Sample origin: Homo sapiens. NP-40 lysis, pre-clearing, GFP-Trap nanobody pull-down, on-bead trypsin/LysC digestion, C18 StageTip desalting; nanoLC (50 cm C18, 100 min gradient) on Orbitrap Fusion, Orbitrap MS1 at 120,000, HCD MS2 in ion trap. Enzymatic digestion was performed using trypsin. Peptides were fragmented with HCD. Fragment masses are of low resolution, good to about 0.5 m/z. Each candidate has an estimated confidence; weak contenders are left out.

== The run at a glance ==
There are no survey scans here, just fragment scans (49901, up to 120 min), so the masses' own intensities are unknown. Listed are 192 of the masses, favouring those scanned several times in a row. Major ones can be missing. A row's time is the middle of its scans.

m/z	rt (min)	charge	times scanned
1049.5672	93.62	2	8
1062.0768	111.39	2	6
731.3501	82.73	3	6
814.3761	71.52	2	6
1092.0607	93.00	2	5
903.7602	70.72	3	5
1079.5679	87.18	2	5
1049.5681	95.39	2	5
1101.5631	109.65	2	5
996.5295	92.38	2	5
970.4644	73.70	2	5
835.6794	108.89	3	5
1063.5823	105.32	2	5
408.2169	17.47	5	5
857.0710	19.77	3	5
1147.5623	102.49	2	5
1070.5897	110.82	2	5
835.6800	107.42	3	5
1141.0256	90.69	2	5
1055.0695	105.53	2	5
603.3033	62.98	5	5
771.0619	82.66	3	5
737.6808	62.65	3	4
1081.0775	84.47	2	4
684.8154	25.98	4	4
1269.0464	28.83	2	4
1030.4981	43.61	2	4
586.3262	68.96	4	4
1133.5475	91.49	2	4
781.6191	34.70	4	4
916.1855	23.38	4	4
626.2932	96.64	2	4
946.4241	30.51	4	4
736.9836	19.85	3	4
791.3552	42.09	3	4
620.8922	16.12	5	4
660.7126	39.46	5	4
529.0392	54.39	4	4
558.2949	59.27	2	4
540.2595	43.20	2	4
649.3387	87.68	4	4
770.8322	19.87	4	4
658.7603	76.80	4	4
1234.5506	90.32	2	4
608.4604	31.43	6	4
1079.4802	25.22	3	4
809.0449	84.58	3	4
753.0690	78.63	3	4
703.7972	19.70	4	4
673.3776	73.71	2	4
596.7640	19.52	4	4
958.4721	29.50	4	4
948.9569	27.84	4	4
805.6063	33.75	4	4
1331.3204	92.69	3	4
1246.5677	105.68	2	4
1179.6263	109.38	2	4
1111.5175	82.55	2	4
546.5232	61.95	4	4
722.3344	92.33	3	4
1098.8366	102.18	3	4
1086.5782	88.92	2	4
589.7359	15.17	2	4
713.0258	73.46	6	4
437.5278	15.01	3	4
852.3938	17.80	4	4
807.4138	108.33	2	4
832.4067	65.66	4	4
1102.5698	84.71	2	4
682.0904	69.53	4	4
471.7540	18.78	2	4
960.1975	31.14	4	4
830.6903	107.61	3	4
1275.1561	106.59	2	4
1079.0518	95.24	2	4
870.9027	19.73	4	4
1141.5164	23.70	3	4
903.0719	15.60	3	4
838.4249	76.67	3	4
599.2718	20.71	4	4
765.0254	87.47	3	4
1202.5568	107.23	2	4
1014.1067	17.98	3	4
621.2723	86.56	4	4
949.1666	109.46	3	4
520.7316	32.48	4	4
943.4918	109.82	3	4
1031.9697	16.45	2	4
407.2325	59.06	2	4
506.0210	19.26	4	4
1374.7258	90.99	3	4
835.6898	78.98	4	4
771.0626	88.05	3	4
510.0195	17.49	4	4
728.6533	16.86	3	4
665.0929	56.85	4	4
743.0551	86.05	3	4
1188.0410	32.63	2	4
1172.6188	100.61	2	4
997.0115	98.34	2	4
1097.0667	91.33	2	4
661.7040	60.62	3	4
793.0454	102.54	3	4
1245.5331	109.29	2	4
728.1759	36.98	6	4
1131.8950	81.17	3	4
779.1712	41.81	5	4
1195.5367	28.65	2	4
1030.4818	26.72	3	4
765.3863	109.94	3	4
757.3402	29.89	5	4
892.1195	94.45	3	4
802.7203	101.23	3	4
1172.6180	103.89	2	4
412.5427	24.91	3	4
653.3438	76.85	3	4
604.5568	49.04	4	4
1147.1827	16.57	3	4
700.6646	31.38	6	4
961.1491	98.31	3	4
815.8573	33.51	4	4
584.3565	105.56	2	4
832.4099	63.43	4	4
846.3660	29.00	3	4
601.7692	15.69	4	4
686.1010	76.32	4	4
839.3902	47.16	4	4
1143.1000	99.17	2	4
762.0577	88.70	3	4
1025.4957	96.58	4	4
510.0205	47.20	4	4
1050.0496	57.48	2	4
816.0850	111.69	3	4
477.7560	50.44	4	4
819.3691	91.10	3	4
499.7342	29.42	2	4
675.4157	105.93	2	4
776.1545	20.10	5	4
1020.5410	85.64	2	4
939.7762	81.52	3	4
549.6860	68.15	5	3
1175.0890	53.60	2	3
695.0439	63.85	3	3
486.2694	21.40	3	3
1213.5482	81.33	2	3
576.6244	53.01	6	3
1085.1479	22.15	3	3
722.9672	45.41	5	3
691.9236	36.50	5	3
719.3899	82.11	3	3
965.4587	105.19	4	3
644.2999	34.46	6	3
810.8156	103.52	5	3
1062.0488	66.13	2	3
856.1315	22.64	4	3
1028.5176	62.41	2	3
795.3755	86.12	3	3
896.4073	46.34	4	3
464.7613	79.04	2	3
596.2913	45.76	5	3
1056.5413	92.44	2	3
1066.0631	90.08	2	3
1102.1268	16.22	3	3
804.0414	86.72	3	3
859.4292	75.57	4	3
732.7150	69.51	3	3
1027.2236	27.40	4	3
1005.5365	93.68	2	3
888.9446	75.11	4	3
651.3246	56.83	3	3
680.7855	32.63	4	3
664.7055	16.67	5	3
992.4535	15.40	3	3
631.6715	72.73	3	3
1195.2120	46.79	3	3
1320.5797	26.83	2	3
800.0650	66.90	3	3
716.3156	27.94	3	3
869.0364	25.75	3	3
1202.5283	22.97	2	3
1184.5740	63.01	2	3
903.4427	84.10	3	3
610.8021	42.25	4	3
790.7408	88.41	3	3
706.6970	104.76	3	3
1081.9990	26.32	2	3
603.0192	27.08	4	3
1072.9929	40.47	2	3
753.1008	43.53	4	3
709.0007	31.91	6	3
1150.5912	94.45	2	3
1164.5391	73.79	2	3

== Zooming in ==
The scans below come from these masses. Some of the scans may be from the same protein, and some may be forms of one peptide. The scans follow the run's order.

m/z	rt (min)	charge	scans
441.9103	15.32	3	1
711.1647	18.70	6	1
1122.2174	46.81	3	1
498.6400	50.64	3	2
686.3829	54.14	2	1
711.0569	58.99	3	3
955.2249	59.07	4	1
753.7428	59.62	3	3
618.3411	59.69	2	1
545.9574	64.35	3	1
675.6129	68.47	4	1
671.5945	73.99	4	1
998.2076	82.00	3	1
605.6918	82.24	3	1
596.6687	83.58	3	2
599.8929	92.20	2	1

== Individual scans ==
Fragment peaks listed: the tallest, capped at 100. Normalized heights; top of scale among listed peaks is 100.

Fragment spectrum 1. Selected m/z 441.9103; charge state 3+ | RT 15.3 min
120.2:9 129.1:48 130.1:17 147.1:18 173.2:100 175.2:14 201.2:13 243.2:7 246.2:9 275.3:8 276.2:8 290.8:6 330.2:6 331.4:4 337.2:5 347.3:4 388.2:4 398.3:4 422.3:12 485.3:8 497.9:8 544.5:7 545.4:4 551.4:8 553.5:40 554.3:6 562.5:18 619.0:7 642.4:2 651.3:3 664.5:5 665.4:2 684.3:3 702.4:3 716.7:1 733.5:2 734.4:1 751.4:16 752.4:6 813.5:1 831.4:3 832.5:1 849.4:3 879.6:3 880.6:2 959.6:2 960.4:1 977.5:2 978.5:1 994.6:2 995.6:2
First choice: SLEDKSLEFKK
Confidence in the match: 0.99
Could also be: none
Source protein: Golgin subfamily A member 4 (GOLGA4, Q13439)
Matched peaks: 147.1 -> y1; 275.3 -> y2; 422.3 -> y3; 551.4 -> y4; 276.2 -> y4^2+; 664.5 -> y5; 751.4 -> y6; 879.6 -> y7; 994.6 -> y8; 497.9 -> y8^2+; 562.5 -> y9^2+; 619.0 -> y10^2+; 201.2 -> b2; 330.2 -> b3; 129.1 -> y1-H2O; 733.5 -> y6-H2O; 977.5 -> y8-NH3; 553.5 -> y9-H2O^2+; 642.4 -> b6-H2O; 173.2 -> a2; 120.2 -> F immonium; 665.4 -> y5 iso1; 734.4 -> y6-H2O iso1; 752.4 -> y6 iso1; 880.6 -> y7 iso1; 978.5 -> y8-NH3 iso1

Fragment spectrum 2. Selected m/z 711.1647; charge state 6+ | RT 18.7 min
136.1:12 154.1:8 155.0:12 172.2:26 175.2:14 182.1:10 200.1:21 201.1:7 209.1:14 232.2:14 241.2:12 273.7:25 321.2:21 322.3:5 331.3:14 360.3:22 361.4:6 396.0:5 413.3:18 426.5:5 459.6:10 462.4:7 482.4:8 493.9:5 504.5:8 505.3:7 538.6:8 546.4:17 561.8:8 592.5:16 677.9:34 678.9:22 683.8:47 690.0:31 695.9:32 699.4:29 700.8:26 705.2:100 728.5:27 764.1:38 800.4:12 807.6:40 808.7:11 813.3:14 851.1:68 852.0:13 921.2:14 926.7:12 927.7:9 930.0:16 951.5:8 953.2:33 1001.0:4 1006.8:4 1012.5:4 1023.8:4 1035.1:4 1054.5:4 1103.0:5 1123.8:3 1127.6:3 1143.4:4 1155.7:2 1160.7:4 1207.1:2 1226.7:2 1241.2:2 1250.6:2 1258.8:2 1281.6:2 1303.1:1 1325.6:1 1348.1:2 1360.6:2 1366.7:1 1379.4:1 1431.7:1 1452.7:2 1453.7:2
First choice: none found

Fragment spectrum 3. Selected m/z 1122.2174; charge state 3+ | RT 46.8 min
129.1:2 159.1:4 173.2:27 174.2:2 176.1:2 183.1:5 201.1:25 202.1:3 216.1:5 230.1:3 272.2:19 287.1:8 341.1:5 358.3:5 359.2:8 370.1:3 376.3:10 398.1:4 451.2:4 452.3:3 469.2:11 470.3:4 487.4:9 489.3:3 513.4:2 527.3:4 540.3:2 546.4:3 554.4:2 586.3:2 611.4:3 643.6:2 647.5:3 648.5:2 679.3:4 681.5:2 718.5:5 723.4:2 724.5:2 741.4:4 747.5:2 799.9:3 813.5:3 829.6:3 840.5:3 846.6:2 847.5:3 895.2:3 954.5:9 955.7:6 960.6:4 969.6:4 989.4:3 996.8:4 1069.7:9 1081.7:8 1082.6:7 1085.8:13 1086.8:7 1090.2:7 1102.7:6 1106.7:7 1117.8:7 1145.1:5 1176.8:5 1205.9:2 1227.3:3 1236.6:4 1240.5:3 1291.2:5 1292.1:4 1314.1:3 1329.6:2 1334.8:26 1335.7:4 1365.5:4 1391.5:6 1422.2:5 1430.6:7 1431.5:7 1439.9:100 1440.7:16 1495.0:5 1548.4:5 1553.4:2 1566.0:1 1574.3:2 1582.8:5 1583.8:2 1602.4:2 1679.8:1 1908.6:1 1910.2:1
First choice: TVASQPISTQTLVEGENDEQ[Deamidated]SSTDQASAIKTK
Confidence in the match: 0.70
Could also be: TVASQPISTQTLVEGEN[Deamidated]DEQSSTDQASAIKTK [0.15]; TVASQPISTQTLVEGENDEQSSTDQ[Deamidated]ASAIKTK [0.10]
These differ only in where the modification sits.
Source protein: E3 ubiquitin-protein ligase UBR4 (UBR4, Q5T4S7)
Matched peaks for the first candidate: 376.3 -> y3; 489.3 -> y4; 647.5 -> y6; 718.5 -> y7; 846.6 -> y8; 1236.6 -> y12; 1069.7 -> y20^2+; 1176.8 -> y22^2+; 1240.5 -> y23^2+; 1291.2 -> y24^2+; 1334.8 -> y25^2+; 1439.9 -> y27^2+; 1582.8 -> y30^2+; 201.1 -> b2; 272.2 -> b3; 487.4 -> b5; 129.1 -> y1-H2O; 230.1 -> y2-H2O; 358.3 -> y3-H2O; 183.1 -> b2-H2O; 341.1 -> b4-H2O; 469.2 -> b5-H2O; 173.2 -> a2; 954.5 -> y27-H2O^3+ or y27-NH3^3+

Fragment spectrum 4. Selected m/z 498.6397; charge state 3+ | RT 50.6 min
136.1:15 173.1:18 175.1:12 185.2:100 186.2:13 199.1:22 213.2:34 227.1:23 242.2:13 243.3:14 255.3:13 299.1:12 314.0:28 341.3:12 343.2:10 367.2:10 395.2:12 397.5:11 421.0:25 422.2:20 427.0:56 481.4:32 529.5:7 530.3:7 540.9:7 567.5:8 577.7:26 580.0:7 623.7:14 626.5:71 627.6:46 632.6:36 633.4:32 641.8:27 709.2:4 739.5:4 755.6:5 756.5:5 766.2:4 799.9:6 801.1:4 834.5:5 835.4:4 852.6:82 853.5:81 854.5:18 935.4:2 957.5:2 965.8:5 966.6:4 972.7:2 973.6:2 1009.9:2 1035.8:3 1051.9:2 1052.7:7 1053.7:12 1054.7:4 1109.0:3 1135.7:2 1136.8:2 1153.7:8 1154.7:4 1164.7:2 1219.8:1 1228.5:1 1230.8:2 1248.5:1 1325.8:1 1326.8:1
First choice: VLQTSLPEPLRIK
Confidence in the match: 0.99
Could also be: none
Source protein: Disintegrin and metalloproteinase domain-containing protein 15 (ADAM15, Q13444)
Matched peaks: 626.5 -> y5; 314.0 -> y5^2+; 755.6 -> y6; 852.6 -> y7; 427.0 -> y7^2+; 1052.7 -> y9; 1153.7 -> y10; 577.7 -> y10^2+; 641.8 -> y11^2+; 213.2 -> b2; 341.3 -> b3; 739.5 -> b7; 242.2 -> y2-H2O; 243.3 -> y2-NH3; 834.5 -> y7-H2O; 1135.7 -> y10-H2O; 632.6 -> y11-H2O^2+; 185.2 -> a2; 1136.8 -> y10-H2O iso1; 1154.7 -> y10 iso1

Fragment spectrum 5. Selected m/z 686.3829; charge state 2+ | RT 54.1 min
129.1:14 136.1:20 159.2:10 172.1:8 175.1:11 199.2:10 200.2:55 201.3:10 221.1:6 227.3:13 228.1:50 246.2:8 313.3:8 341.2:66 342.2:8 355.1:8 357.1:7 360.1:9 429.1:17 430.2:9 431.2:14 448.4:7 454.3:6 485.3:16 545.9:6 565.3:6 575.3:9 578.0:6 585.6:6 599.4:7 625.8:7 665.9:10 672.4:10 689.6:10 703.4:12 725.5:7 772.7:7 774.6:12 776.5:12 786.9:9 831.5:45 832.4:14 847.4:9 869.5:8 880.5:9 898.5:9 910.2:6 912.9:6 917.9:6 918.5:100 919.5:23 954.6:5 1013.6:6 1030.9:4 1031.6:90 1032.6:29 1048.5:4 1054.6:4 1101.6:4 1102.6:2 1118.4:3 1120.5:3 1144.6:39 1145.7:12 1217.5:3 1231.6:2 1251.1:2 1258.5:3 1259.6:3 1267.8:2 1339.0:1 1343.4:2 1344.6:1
First choice: NLLLSGAQLEASR
Confidence in the match: 0.99
Could also be: none
Source protein: Sideroflexin-3 (SFXN3, Q9BWM7)
Matched peaks: 175.1 -> y1; 575.3 -> y5; 703.4 -> y6; 774.6 -> y7; 831.5 -> y8; 918.5 -> y9; 1031.6 -> y10; 1144.6 -> y11; 228.1 -> b2; 341.2 -> b3; 454.3 -> b4; 1013.6 -> y10-H2O; 200.2 -> a2; 313.3 -> a3; 832.4 -> y8 iso1; 919.5 -> y9 iso1; 1032.6 -> y10 iso1; 1145.7 -> y11 iso1

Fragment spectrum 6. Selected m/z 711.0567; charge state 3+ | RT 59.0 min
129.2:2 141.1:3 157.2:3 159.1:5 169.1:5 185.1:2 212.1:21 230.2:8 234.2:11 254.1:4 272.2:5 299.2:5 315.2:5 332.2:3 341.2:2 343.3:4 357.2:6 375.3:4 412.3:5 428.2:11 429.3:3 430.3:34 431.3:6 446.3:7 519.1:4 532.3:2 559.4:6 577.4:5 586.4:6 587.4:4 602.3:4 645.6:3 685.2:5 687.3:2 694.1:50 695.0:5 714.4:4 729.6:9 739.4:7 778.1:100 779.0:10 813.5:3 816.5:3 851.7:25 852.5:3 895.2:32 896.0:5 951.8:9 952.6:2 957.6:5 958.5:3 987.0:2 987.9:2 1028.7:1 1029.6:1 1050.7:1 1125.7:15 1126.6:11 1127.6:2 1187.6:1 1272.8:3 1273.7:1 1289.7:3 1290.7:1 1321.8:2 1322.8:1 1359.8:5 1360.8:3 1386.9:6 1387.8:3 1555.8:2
First choice: ASALSFPAPPSRPLPPDPVSK
Confidence in the match: 0.99
Could also be: none
Source protein: Disintegrin and metalloproteinase domain-containing protein 15 (ADAM15, Q13444)
Matched peaks: 234.2 -> y2; 739.4 -> y7; 1289.7 -> y12; 645.6 -> y12^2+; 1386.9 -> y13; 694.1 -> y13^2+; 729.6 -> y14^2+; 778.1 -> y15^2+; 895.2 -> y17^2+; 951.8 -> y18^2+; 159.1 -> b2; 230.2 -> b3; 343.3 -> b4; 577.4 -> b6; 129.2 -> y1-H2O; 1272.8 -> y12-NH3; 141.1 -> b2-H2O; 212.1 -> b3-H2O; 559.4 -> b6-H2O; 430.3 -> y4 or b5; 851.7 -> y16^2+ or b17^2+; 1273.7 -> y12-NH3 iso1; 1290.7 -> y12 iso1; 1387.8 -> y13 iso1

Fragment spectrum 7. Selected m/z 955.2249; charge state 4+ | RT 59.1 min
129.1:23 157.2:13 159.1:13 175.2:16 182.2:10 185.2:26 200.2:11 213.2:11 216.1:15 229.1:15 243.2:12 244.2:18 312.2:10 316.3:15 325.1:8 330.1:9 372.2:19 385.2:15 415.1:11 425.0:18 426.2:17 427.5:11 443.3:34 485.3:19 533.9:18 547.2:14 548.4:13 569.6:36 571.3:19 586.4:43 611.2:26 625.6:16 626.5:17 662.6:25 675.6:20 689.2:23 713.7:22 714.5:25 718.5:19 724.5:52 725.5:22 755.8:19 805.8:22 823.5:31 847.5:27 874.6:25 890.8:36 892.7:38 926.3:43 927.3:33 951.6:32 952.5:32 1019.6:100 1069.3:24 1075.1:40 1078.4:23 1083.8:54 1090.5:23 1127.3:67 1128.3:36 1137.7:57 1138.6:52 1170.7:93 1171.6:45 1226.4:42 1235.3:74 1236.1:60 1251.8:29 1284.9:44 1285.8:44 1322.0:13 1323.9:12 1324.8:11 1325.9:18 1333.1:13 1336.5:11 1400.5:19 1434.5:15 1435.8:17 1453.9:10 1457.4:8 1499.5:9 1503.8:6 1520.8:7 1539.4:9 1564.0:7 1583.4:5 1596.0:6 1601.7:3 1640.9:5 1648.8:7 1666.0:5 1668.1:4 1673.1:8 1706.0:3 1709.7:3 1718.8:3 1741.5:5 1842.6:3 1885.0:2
First choice: LASGNPAIVQDAIVESSEGEAAQQEPEHGEDTIAKVK
Confidence in the match: 0.99
Could also be: none
Source protein: WD repeat and FYVE domain-containing protein 3 (WDFY3, Q8IZQ1)
Matched peaks: 1323.9 -> y12; 662.6 -> y12^2+; 1083.8 -> y20^2+; 1127.3 -> y21^2+; 1170.7 -> y22^2+; 1235.3 -> y23^2+; 1284.9 -> y24^2+; 1434.5 -> y27^2+; 1236.1 -> y36^3+; 185.2 -> b2; 443.3 -> b5; 724.5 -> b8; 823.5 -> b9; 951.6 -> b10; 533.9 -> b11^2+; 1137.7 -> b12; 675.6 -> b14^2+; 129.1 -> y1-H2O; 229.1 -> y2-NH3; 1435.8 -> y13-NH3; 157.2 -> a2; 244.2 -> a3; 725.5 -> b8 iso1; 1138.6 -> b12 iso1; 1324.8 -> y12 iso1

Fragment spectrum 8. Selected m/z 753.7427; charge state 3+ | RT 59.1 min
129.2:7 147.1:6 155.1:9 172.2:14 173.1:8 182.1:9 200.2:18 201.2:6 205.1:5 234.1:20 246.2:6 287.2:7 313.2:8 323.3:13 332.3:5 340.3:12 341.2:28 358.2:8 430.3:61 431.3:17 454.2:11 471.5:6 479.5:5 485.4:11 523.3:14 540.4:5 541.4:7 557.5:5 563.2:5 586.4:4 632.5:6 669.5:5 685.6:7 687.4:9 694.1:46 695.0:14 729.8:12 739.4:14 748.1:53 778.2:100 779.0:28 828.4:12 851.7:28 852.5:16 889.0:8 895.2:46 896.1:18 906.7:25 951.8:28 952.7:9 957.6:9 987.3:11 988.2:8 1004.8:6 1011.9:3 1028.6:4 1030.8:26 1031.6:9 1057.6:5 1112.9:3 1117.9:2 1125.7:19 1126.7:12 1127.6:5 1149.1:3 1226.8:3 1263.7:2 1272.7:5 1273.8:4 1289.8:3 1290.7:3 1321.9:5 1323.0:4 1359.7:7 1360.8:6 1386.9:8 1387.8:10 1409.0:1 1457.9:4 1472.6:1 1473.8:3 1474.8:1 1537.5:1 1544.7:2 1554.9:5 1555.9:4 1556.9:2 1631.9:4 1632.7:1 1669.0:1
Compared with scan 6, the neutral mass is about 128.06 Da heavier. Shared peaks include scan 6's y7, y12, y13, y13^2+, y14^2+, y15^2+, y17^2+ and y18^2+. Moved by the same mass: that scan's b2 to 287.2 (b3 here), b3 to 358.2 (b4 here).
First choice: QASALSFPAPPSRPLPPDPVSK
Confidence in the match: 0.99
Could also be: none
Source protein: Disintegrin and metalloproteinase domain-containing protein 15 (ADAM15, Q13444)
Matched peaks: 147.1 -> y1; 234.1 -> y2; 430.3 -> y4; 739.4 -> y7; 852.5 -> y8; 1289.8 -> y12; 1386.9 -> y13; 694.1 -> y13^2+; 1457.9 -> y14; 729.8 -> y14^2+; 1554.9 -> y15; 778.2 -> y15^2+; 851.7 -> y16^2+; 895.2 -> y17^2+; 951.8 -> y18^2+; 987.3 -> y19^2+; 1030.8 -> y20^2+; 200.2 -> b2; 287.2 -> b3; 358.2 -> b4; 129.2 -> y1-H2O; 182.1 -> b2-H2O; 341.2 -> b4-NH3; 454.2 -> b5-NH3; 540.4 -> b6-H2O; 687.4 -> b7-H2O; 906.7 -> b18-H2O^2+; 172.2 -> a2; 748.1 -> prec-H2O^3+; 431.3 -> y4 iso1; 1290.7 -> y12 iso1; 1555.9 -> y15 iso1

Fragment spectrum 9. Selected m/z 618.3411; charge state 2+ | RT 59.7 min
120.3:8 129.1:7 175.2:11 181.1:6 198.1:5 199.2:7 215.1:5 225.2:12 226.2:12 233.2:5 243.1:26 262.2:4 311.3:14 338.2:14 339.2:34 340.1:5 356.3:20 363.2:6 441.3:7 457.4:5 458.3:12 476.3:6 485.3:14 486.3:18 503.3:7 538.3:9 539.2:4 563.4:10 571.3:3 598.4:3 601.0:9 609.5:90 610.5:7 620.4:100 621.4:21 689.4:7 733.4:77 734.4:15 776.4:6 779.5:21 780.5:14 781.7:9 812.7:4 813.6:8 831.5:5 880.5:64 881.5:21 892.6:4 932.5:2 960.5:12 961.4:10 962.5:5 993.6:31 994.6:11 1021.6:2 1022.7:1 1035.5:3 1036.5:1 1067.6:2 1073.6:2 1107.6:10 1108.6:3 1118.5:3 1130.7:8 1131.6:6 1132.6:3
First choice: QNLFLGSLTSR
Confidence in the match: 0.99
Could also be: none
Source protein: Mitochondrial import inner membrane translocase subunit TIM50 (TIMM50, Q3ZCQ8)
Matched peaks: 175.2 -> y1; 262.2 -> y2; 363.2 -> y3; 476.3 -> y4; 563.4 -> y5; 620.4 -> y6; 733.4 -> y7; 880.5 -> y8; 993.6 -> y9; 1107.6 -> y10; 243.1 -> b2; 356.3 -> b3; 503.3 -> b4; 458.3 -> y4-H2O; 225.2 -> b2-H2O; 338.2 -> b3-H2O; 339.2 -> b3-NH3; 485.3 -> b4-H2O; 486.3 -> b4-NH3; 598.4 -> b5-H2O; 215.1 -> a2; 609.5 -> prec-H2O^2+; 621.4 -> y6 iso1; 734.4 -> y7 iso1; 881.5 -> y8 iso1; 994.6 -> y9 iso1; 1108.6 -> y10 iso1

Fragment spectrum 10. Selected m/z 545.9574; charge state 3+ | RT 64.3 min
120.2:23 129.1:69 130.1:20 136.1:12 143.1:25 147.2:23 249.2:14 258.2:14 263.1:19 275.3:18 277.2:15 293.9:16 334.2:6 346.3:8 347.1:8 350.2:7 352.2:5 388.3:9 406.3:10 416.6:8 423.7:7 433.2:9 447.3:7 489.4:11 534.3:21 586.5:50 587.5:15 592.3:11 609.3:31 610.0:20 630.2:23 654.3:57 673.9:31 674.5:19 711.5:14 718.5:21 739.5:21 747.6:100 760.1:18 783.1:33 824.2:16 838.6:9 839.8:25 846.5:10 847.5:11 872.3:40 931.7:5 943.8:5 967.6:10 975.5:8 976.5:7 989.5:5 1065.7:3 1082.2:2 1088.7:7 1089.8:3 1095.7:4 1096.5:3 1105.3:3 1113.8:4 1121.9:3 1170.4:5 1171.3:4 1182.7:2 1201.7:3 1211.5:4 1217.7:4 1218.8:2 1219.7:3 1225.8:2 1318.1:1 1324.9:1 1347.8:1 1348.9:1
First choice: AAFEELEKALSTAQK
Confidence in the match: 0.99
Could also be: none
Source protein: Golgin subfamily A member 4 (GOLGA4, Q13439)
Matched peaks: 147.2 -> y1; 275.3 -> y2; 346.3 -> y3; 447.3 -> y4; 534.3 -> y5; 718.5 -> y7; 846.5 -> y8; 423.7 -> y8^2+; 975.5 -> y9; 1088.7 -> y10; 1217.7 -> y11; 609.3 -> y11^2+; 673.9 -> y12^2+; 747.6 -> y13^2+; 783.1 -> y14^2+; 143.1 -> b2; 989.5 -> b9; 129.1 -> y1-H2O; 258.2 -> y2-NH3; 586.5 -> b11-H2O^2+; 120.2 -> F immonium; 1089.8 -> y10 iso1; 1218.8 -> y11 iso1

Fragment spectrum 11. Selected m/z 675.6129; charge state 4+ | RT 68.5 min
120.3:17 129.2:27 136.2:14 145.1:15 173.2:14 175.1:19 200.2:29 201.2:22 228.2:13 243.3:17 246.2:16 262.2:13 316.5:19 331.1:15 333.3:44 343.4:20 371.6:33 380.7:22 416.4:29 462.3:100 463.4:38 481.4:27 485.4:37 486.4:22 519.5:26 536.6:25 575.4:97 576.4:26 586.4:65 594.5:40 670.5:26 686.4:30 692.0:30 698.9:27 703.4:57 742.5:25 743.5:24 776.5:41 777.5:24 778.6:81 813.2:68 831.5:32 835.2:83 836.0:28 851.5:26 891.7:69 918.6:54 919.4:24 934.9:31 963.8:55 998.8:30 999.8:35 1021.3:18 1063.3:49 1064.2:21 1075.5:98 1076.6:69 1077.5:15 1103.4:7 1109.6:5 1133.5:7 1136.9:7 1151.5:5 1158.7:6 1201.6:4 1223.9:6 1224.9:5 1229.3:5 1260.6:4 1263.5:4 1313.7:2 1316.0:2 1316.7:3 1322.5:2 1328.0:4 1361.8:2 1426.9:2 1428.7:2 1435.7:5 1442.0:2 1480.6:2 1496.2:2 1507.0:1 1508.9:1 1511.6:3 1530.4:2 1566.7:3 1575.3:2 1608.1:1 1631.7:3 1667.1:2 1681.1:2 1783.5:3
Compared with scan 5, this peptide measures about 1327.67 Da heavier. The peaks in common include scan 5's y1, y5, y6, y8 and y9.
First choice: ARHFFTVTDPRNLLLSGAQLEASR
Confidence in the match: 0.99
Could also be: none
Source protein: Sideroflexin-3 (SFXN3, Q9BWM7)
Matched peaks: 175.1 -> y1; 262.2 -> y2; 333.3 -> y3; 462.3 -> y4; 575.4 -> y5; 703.4 -> y6; 831.5 -> y8; 416.4 -> y8^2+; 918.6 -> y9; 813.2 -> y15^2+; 1021.3 -> y19^2+; 228.2 -> b2; 380.7 -> b6^2+; 1075.5 -> b9; 778.6 -> b13^2+; 519.5 -> b13^3+; 835.2 -> b14^2+; 891.7 -> b15^2+; 934.9 -> b16^2+; 963.8 -> b17^2+; 1063.3 -> b19^2+; 1263.5 -> b23^2+; 742.5 -> b6-H2O; 200.2 -> a2; 686.4 -> y13^2+ or y6-NH3; 120.3 -> F immonium; 463.4 -> y4 iso1; 576.4 -> y5 iso1; 919.4 -> y9 iso1; 1076.6 -> b9 iso1

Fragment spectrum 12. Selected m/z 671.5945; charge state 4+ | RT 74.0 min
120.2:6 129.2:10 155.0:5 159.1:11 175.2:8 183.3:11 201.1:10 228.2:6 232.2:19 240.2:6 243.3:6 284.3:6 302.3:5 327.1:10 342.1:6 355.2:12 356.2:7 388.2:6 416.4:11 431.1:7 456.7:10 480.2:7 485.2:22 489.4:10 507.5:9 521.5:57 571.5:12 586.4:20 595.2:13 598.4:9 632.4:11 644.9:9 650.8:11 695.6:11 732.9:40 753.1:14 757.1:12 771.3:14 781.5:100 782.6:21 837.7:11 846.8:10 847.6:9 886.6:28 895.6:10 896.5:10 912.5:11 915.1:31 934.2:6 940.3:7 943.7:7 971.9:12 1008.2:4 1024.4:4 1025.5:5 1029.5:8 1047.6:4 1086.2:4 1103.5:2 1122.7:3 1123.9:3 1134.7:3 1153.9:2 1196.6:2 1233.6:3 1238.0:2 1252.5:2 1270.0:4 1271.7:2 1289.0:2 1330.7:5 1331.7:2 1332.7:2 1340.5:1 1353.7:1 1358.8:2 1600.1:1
First choice: TSLNPNDLGPLPPGWEERIHLDGR
Confidence in the match: 0.99
Could also be: none
Source protein: E3 ubiquitin-protein ligase NEDD4-like (NEDD4L, Q96PU5)
Matched peaks: 175.2 -> y1; 232.2 -> y2; 732.9 -> y12^2+; 781.5 -> y13^2+; 521.5 -> y13^3+; 886.6 -> y15^2+; 915.1 -> y16^2+; 971.9 -> y17^2+; 1029.5 -> y18^2+; 1086.2 -> y19^2+; 1134.7 -> y20^2+; 757.1 -> y20^3+; 302.3 -> b3; 416.4 -> b4; 912.5 -> b9; 1122.7 -> b11; 284.3 -> b3-H2O; 895.6 -> b9-NH3; 388.2 -> a4; 489.4 -> y12^3+ or y8-H2O^2+; 159.1 -> W immonium

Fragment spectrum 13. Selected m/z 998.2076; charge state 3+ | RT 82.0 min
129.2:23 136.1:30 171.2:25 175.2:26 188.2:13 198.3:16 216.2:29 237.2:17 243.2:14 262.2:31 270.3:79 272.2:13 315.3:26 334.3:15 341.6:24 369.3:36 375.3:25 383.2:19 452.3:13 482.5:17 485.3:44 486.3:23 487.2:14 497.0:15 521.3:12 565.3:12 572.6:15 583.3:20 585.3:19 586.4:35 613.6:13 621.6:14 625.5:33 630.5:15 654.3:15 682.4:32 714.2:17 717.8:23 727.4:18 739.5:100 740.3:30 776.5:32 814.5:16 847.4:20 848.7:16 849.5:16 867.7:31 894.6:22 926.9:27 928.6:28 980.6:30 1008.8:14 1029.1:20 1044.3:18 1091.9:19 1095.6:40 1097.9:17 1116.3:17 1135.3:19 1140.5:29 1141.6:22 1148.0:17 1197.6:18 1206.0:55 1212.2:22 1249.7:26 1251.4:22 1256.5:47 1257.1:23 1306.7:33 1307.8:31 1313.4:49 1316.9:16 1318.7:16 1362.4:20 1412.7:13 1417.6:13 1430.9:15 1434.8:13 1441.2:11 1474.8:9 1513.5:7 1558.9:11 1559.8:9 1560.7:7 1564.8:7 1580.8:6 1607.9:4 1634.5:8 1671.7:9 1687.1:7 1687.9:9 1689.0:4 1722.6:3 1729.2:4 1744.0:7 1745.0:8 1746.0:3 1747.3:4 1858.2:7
First choice: GLVVLTPERSYTLEQGPGDLQGPPIISR
Confidence in the match: 0.99
Could also be: none
Source protein: Disintegrin and metalloproteinase domain-containing protein 15 (ADAM15, Q13444)
Matched peaks: 175.2 -> y1; 262.2 -> y2; 375.3 -> y3; 188.2 -> y3^2+; 585.3 -> y5; 682.4 -> y6; 739.5 -> y7; 867.7 -> y8; 980.6 -> y9; 1095.6 -> y10; 1249.7 -> y12; 625.5 -> y12^2+; 1306.7 -> y13; 1434.8 -> y14; 717.8 -> y14^2+; 1206.0 -> y22^2+; 1256.5 -> y23^2+; 1362.4 -> y25^2+; 171.2 -> b2; 270.3 -> b3; 369.3 -> b4; 583.3 -> b6; 1316.9 -> b12; 1558.9 -> b14; 1687.1 -> b15; 1744.0 -> b16; 1412.7 -> b13-NH3; 136.1 -> Y immonium; 740.3 -> y7 iso1; 1307.8 -> y13 iso1; 1559.8 -> b14 iso1; 1745.0 -> b16 iso1

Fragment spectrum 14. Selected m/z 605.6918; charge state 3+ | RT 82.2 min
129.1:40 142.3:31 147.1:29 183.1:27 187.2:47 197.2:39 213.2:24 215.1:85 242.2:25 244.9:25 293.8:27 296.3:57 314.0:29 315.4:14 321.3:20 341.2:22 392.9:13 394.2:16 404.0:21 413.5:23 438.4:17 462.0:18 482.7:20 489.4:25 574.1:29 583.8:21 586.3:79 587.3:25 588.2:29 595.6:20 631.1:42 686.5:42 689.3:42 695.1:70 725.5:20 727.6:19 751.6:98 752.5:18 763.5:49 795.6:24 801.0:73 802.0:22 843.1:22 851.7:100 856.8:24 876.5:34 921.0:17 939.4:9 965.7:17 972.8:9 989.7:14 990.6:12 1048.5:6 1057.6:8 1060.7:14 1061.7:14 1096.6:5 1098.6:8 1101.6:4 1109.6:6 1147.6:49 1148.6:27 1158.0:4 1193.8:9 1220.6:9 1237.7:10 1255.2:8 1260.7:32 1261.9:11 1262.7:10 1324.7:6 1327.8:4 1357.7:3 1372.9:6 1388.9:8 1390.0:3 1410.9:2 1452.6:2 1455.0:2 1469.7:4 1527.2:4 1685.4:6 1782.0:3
First choice: ITVLQLSALLKQADSSK
Confidence in the match: 0.99
Could also be: none
Source protein: E3 ubiquitin-protein ligase UBR4 (UBR4, Q5T4S7)
Matched peaks: 147.1 -> y1; 321.3 -> y3; 763.5 -> y7; 876.5 -> y8; 989.7 -> y9; 1060.7 -> y10; 1147.6 -> y11; 1260.7 -> y12; 631.1 -> y12^2+; 1388.9 -> y13; 695.1 -> y13^2+; 751.6 -> y14^2+; 801.0 -> y15^2+; 851.7 -> y16^2+; 215.1 -> b2; 314.0 -> b3; 939.4 -> b9; 129.1 -> y1-H2O; 197.2 -> b2-H2O; 296.3 -> b3-H2O; 187.2 -> a2; 1148.6 -> y11 iso1; 1261.9 -> y12 iso1; 1390.0 -> y13 iso1

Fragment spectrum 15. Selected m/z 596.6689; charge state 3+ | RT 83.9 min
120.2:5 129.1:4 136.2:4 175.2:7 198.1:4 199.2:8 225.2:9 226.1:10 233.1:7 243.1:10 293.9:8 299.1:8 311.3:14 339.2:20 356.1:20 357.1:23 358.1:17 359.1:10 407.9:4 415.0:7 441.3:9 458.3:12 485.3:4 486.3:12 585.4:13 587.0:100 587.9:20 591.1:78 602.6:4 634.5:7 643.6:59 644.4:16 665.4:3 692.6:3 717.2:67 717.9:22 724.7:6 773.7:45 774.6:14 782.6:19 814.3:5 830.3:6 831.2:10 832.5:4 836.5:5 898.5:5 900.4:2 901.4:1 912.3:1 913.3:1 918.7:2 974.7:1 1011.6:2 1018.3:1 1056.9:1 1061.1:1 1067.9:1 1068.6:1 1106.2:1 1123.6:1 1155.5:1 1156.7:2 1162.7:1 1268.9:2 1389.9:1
Against scan 9, the neutral mass is about 552.32 Da heavier. The peaks in common include scan 9's b2, b3 and y1.
First choice: QNLFLGSLTSRLWPR
Confidence in the match: 0.99
Could also be: none
Source protein: Mitochondrial import inner membrane translocase subunit TIM50 (TIMM50, Q3ZCQ8)
Matched peaks: 175.2 -> y1; 458.3 -> y3; 407.9 -> y6^2+; 587.0 -> y10^2+; 643.6 -> y11^2+; 717.2 -> y12^2+; 773.7 -> y13^2+; 830.3 -> y14^2+; 243.1 -> b2; 356.1 -> b3; 441.3 -> y3-NH3; 898.5 -> y7-NH3; 634.5 -> y11-H2O^2+; 225.2 -> b2-H2O; 226.1 -> b2-NH3; 339.2 -> b3-NH3; 485.3 -> b4-H2O; 486.3 -> b4-NH3; 591.1 -> prec-H2O^3+; 120.2 -> F immonium

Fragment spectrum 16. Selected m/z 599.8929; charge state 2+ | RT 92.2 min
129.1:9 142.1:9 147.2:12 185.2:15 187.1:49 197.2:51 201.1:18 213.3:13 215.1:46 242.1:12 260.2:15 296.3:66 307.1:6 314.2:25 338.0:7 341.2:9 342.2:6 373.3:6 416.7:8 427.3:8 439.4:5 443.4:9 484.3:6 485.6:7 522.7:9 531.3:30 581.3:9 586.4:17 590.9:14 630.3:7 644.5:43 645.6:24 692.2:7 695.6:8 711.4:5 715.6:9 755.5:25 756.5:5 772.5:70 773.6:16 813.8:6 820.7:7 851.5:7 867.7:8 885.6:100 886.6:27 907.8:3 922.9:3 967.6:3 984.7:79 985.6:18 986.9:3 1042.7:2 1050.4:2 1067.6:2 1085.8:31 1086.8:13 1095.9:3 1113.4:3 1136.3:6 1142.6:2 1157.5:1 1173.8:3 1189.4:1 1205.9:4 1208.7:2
Relative to scan 14, the neutral mass is about 616.28 Da lighter. Shared peaks include scan 14's b2, b3 and y1. Moved by the same mass: that scan's y8 to 260.2 (y2 here), y9 to 373.3 (y3 here), y11 to 531.3 (y5 here), y12 to 644.5 (y6 here), y13 to 772.5 (y7 here).
First choice: ITVLQLSALLK
Confidence in the match: 0.99
Could also be: none
Source protein: E3 ubiquitin-protein ligase UBR4 (UBR4, Q5T4S7)
Matched peaks: 147.2 -> y1; 260.2 -> y2; 373.3 -> y3; 531.3 -> y5; 644.5 -> y6; 772.5 -> y7; 885.6 -> y8; 443.4 -> y8^2+; 984.7 -> y9; 1085.8 -> y10; 215.1 -> b2; 314.2 -> b3; 755.5 -> b7; 129.1 -> y1-H2O; 242.1 -> y2-H2O; 967.6 -> y9-NH3; 1067.6 -> y10-H2O; 197.2 -> b2-H2O; 296.3 -> b3-H2O; 187.1 -> a2; 590.9 -> prec-H2O^2+; 756.5 -> b7 iso1; 773.6 -> y7 iso1; 886.6 -> y8 iso1; 985.6 -> y9 iso1; 1086.8 -> y10 iso1

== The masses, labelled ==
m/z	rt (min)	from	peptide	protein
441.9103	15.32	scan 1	SLEDKSLEFKK	GOLGA4
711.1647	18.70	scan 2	unlabelled	-
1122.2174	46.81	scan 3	TVASQPISTQTLVEGENDEQ[Deamidated]SSTDQASAIKTK (site uncertain)	UBR4
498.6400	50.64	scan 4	VLQTSLPEPLRIK	ADAM15
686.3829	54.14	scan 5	NLLLSGAQLEASR	SFXN3
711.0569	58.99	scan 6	ASALSFPAPPSRPLPPDPVSK	ADAM15
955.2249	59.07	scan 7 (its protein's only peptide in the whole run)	LASGNPAIVQDAIVESSEGEAAQQEPEHGEDTIAKVK	WDFY3 (rests on one peptide)
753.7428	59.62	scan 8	QASALSFPAPPSRPLPPDPVSK	ADAM15
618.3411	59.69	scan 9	QNLFLGSLTSR	TIMM50
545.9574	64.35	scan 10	AAFEELEKALSTAQK	GOLGA4
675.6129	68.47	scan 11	ARHFFTVTDPRNLLLSGAQLEASR	SFXN3
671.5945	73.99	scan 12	TSLNPNDLGPLPPGWEERIHLDGR	NEDD4L
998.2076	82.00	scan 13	GLVVLTPERSYTLEQGPGDLQGPPIISR	ADAM15
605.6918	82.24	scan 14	ITVLQLSALLKQADSSK	UBR4
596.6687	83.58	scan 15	QNLFLGSLTSRLWPR	TIMM50
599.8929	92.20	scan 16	ITVLQLSALLK	UBR4

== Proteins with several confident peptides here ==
- Scans 1 and 10: 2 peptides of Golgin subfamily A member 4 (GOLGA4, Q13439). These scans cover residues 411-425 and 1198-1208 of its 2230 residues.
- Scans 3, 14 and 16: 3 peptides of E3 ubiquitin-protein ligase UBR4 (UBR4, Q5T4S7). These scans cover residues 205-236 and 1921-1937 of its 5183 residues.
- Scans 4, 6, 8 and 13: 4 peptides of Disintegrin and metalloproteinase domain-containing protein 15 (ADAM15, Q13444). These scans cover residues 60-72, 141-168 and 760-781 of its 863 residues.
- Scans 5 and 11: 2 peptides of Sideroflexin-3 (SFXN3, Q9BWM7). These scans cover residues 24-47 of its 321 residues.
- Scans 9 and 15: 2 peptides of Mitochondrial import inner membrane translocase subunit TIM50 (TIMM50, Q3ZCQ8). These scans cover residues 335-349 of its 353 residues.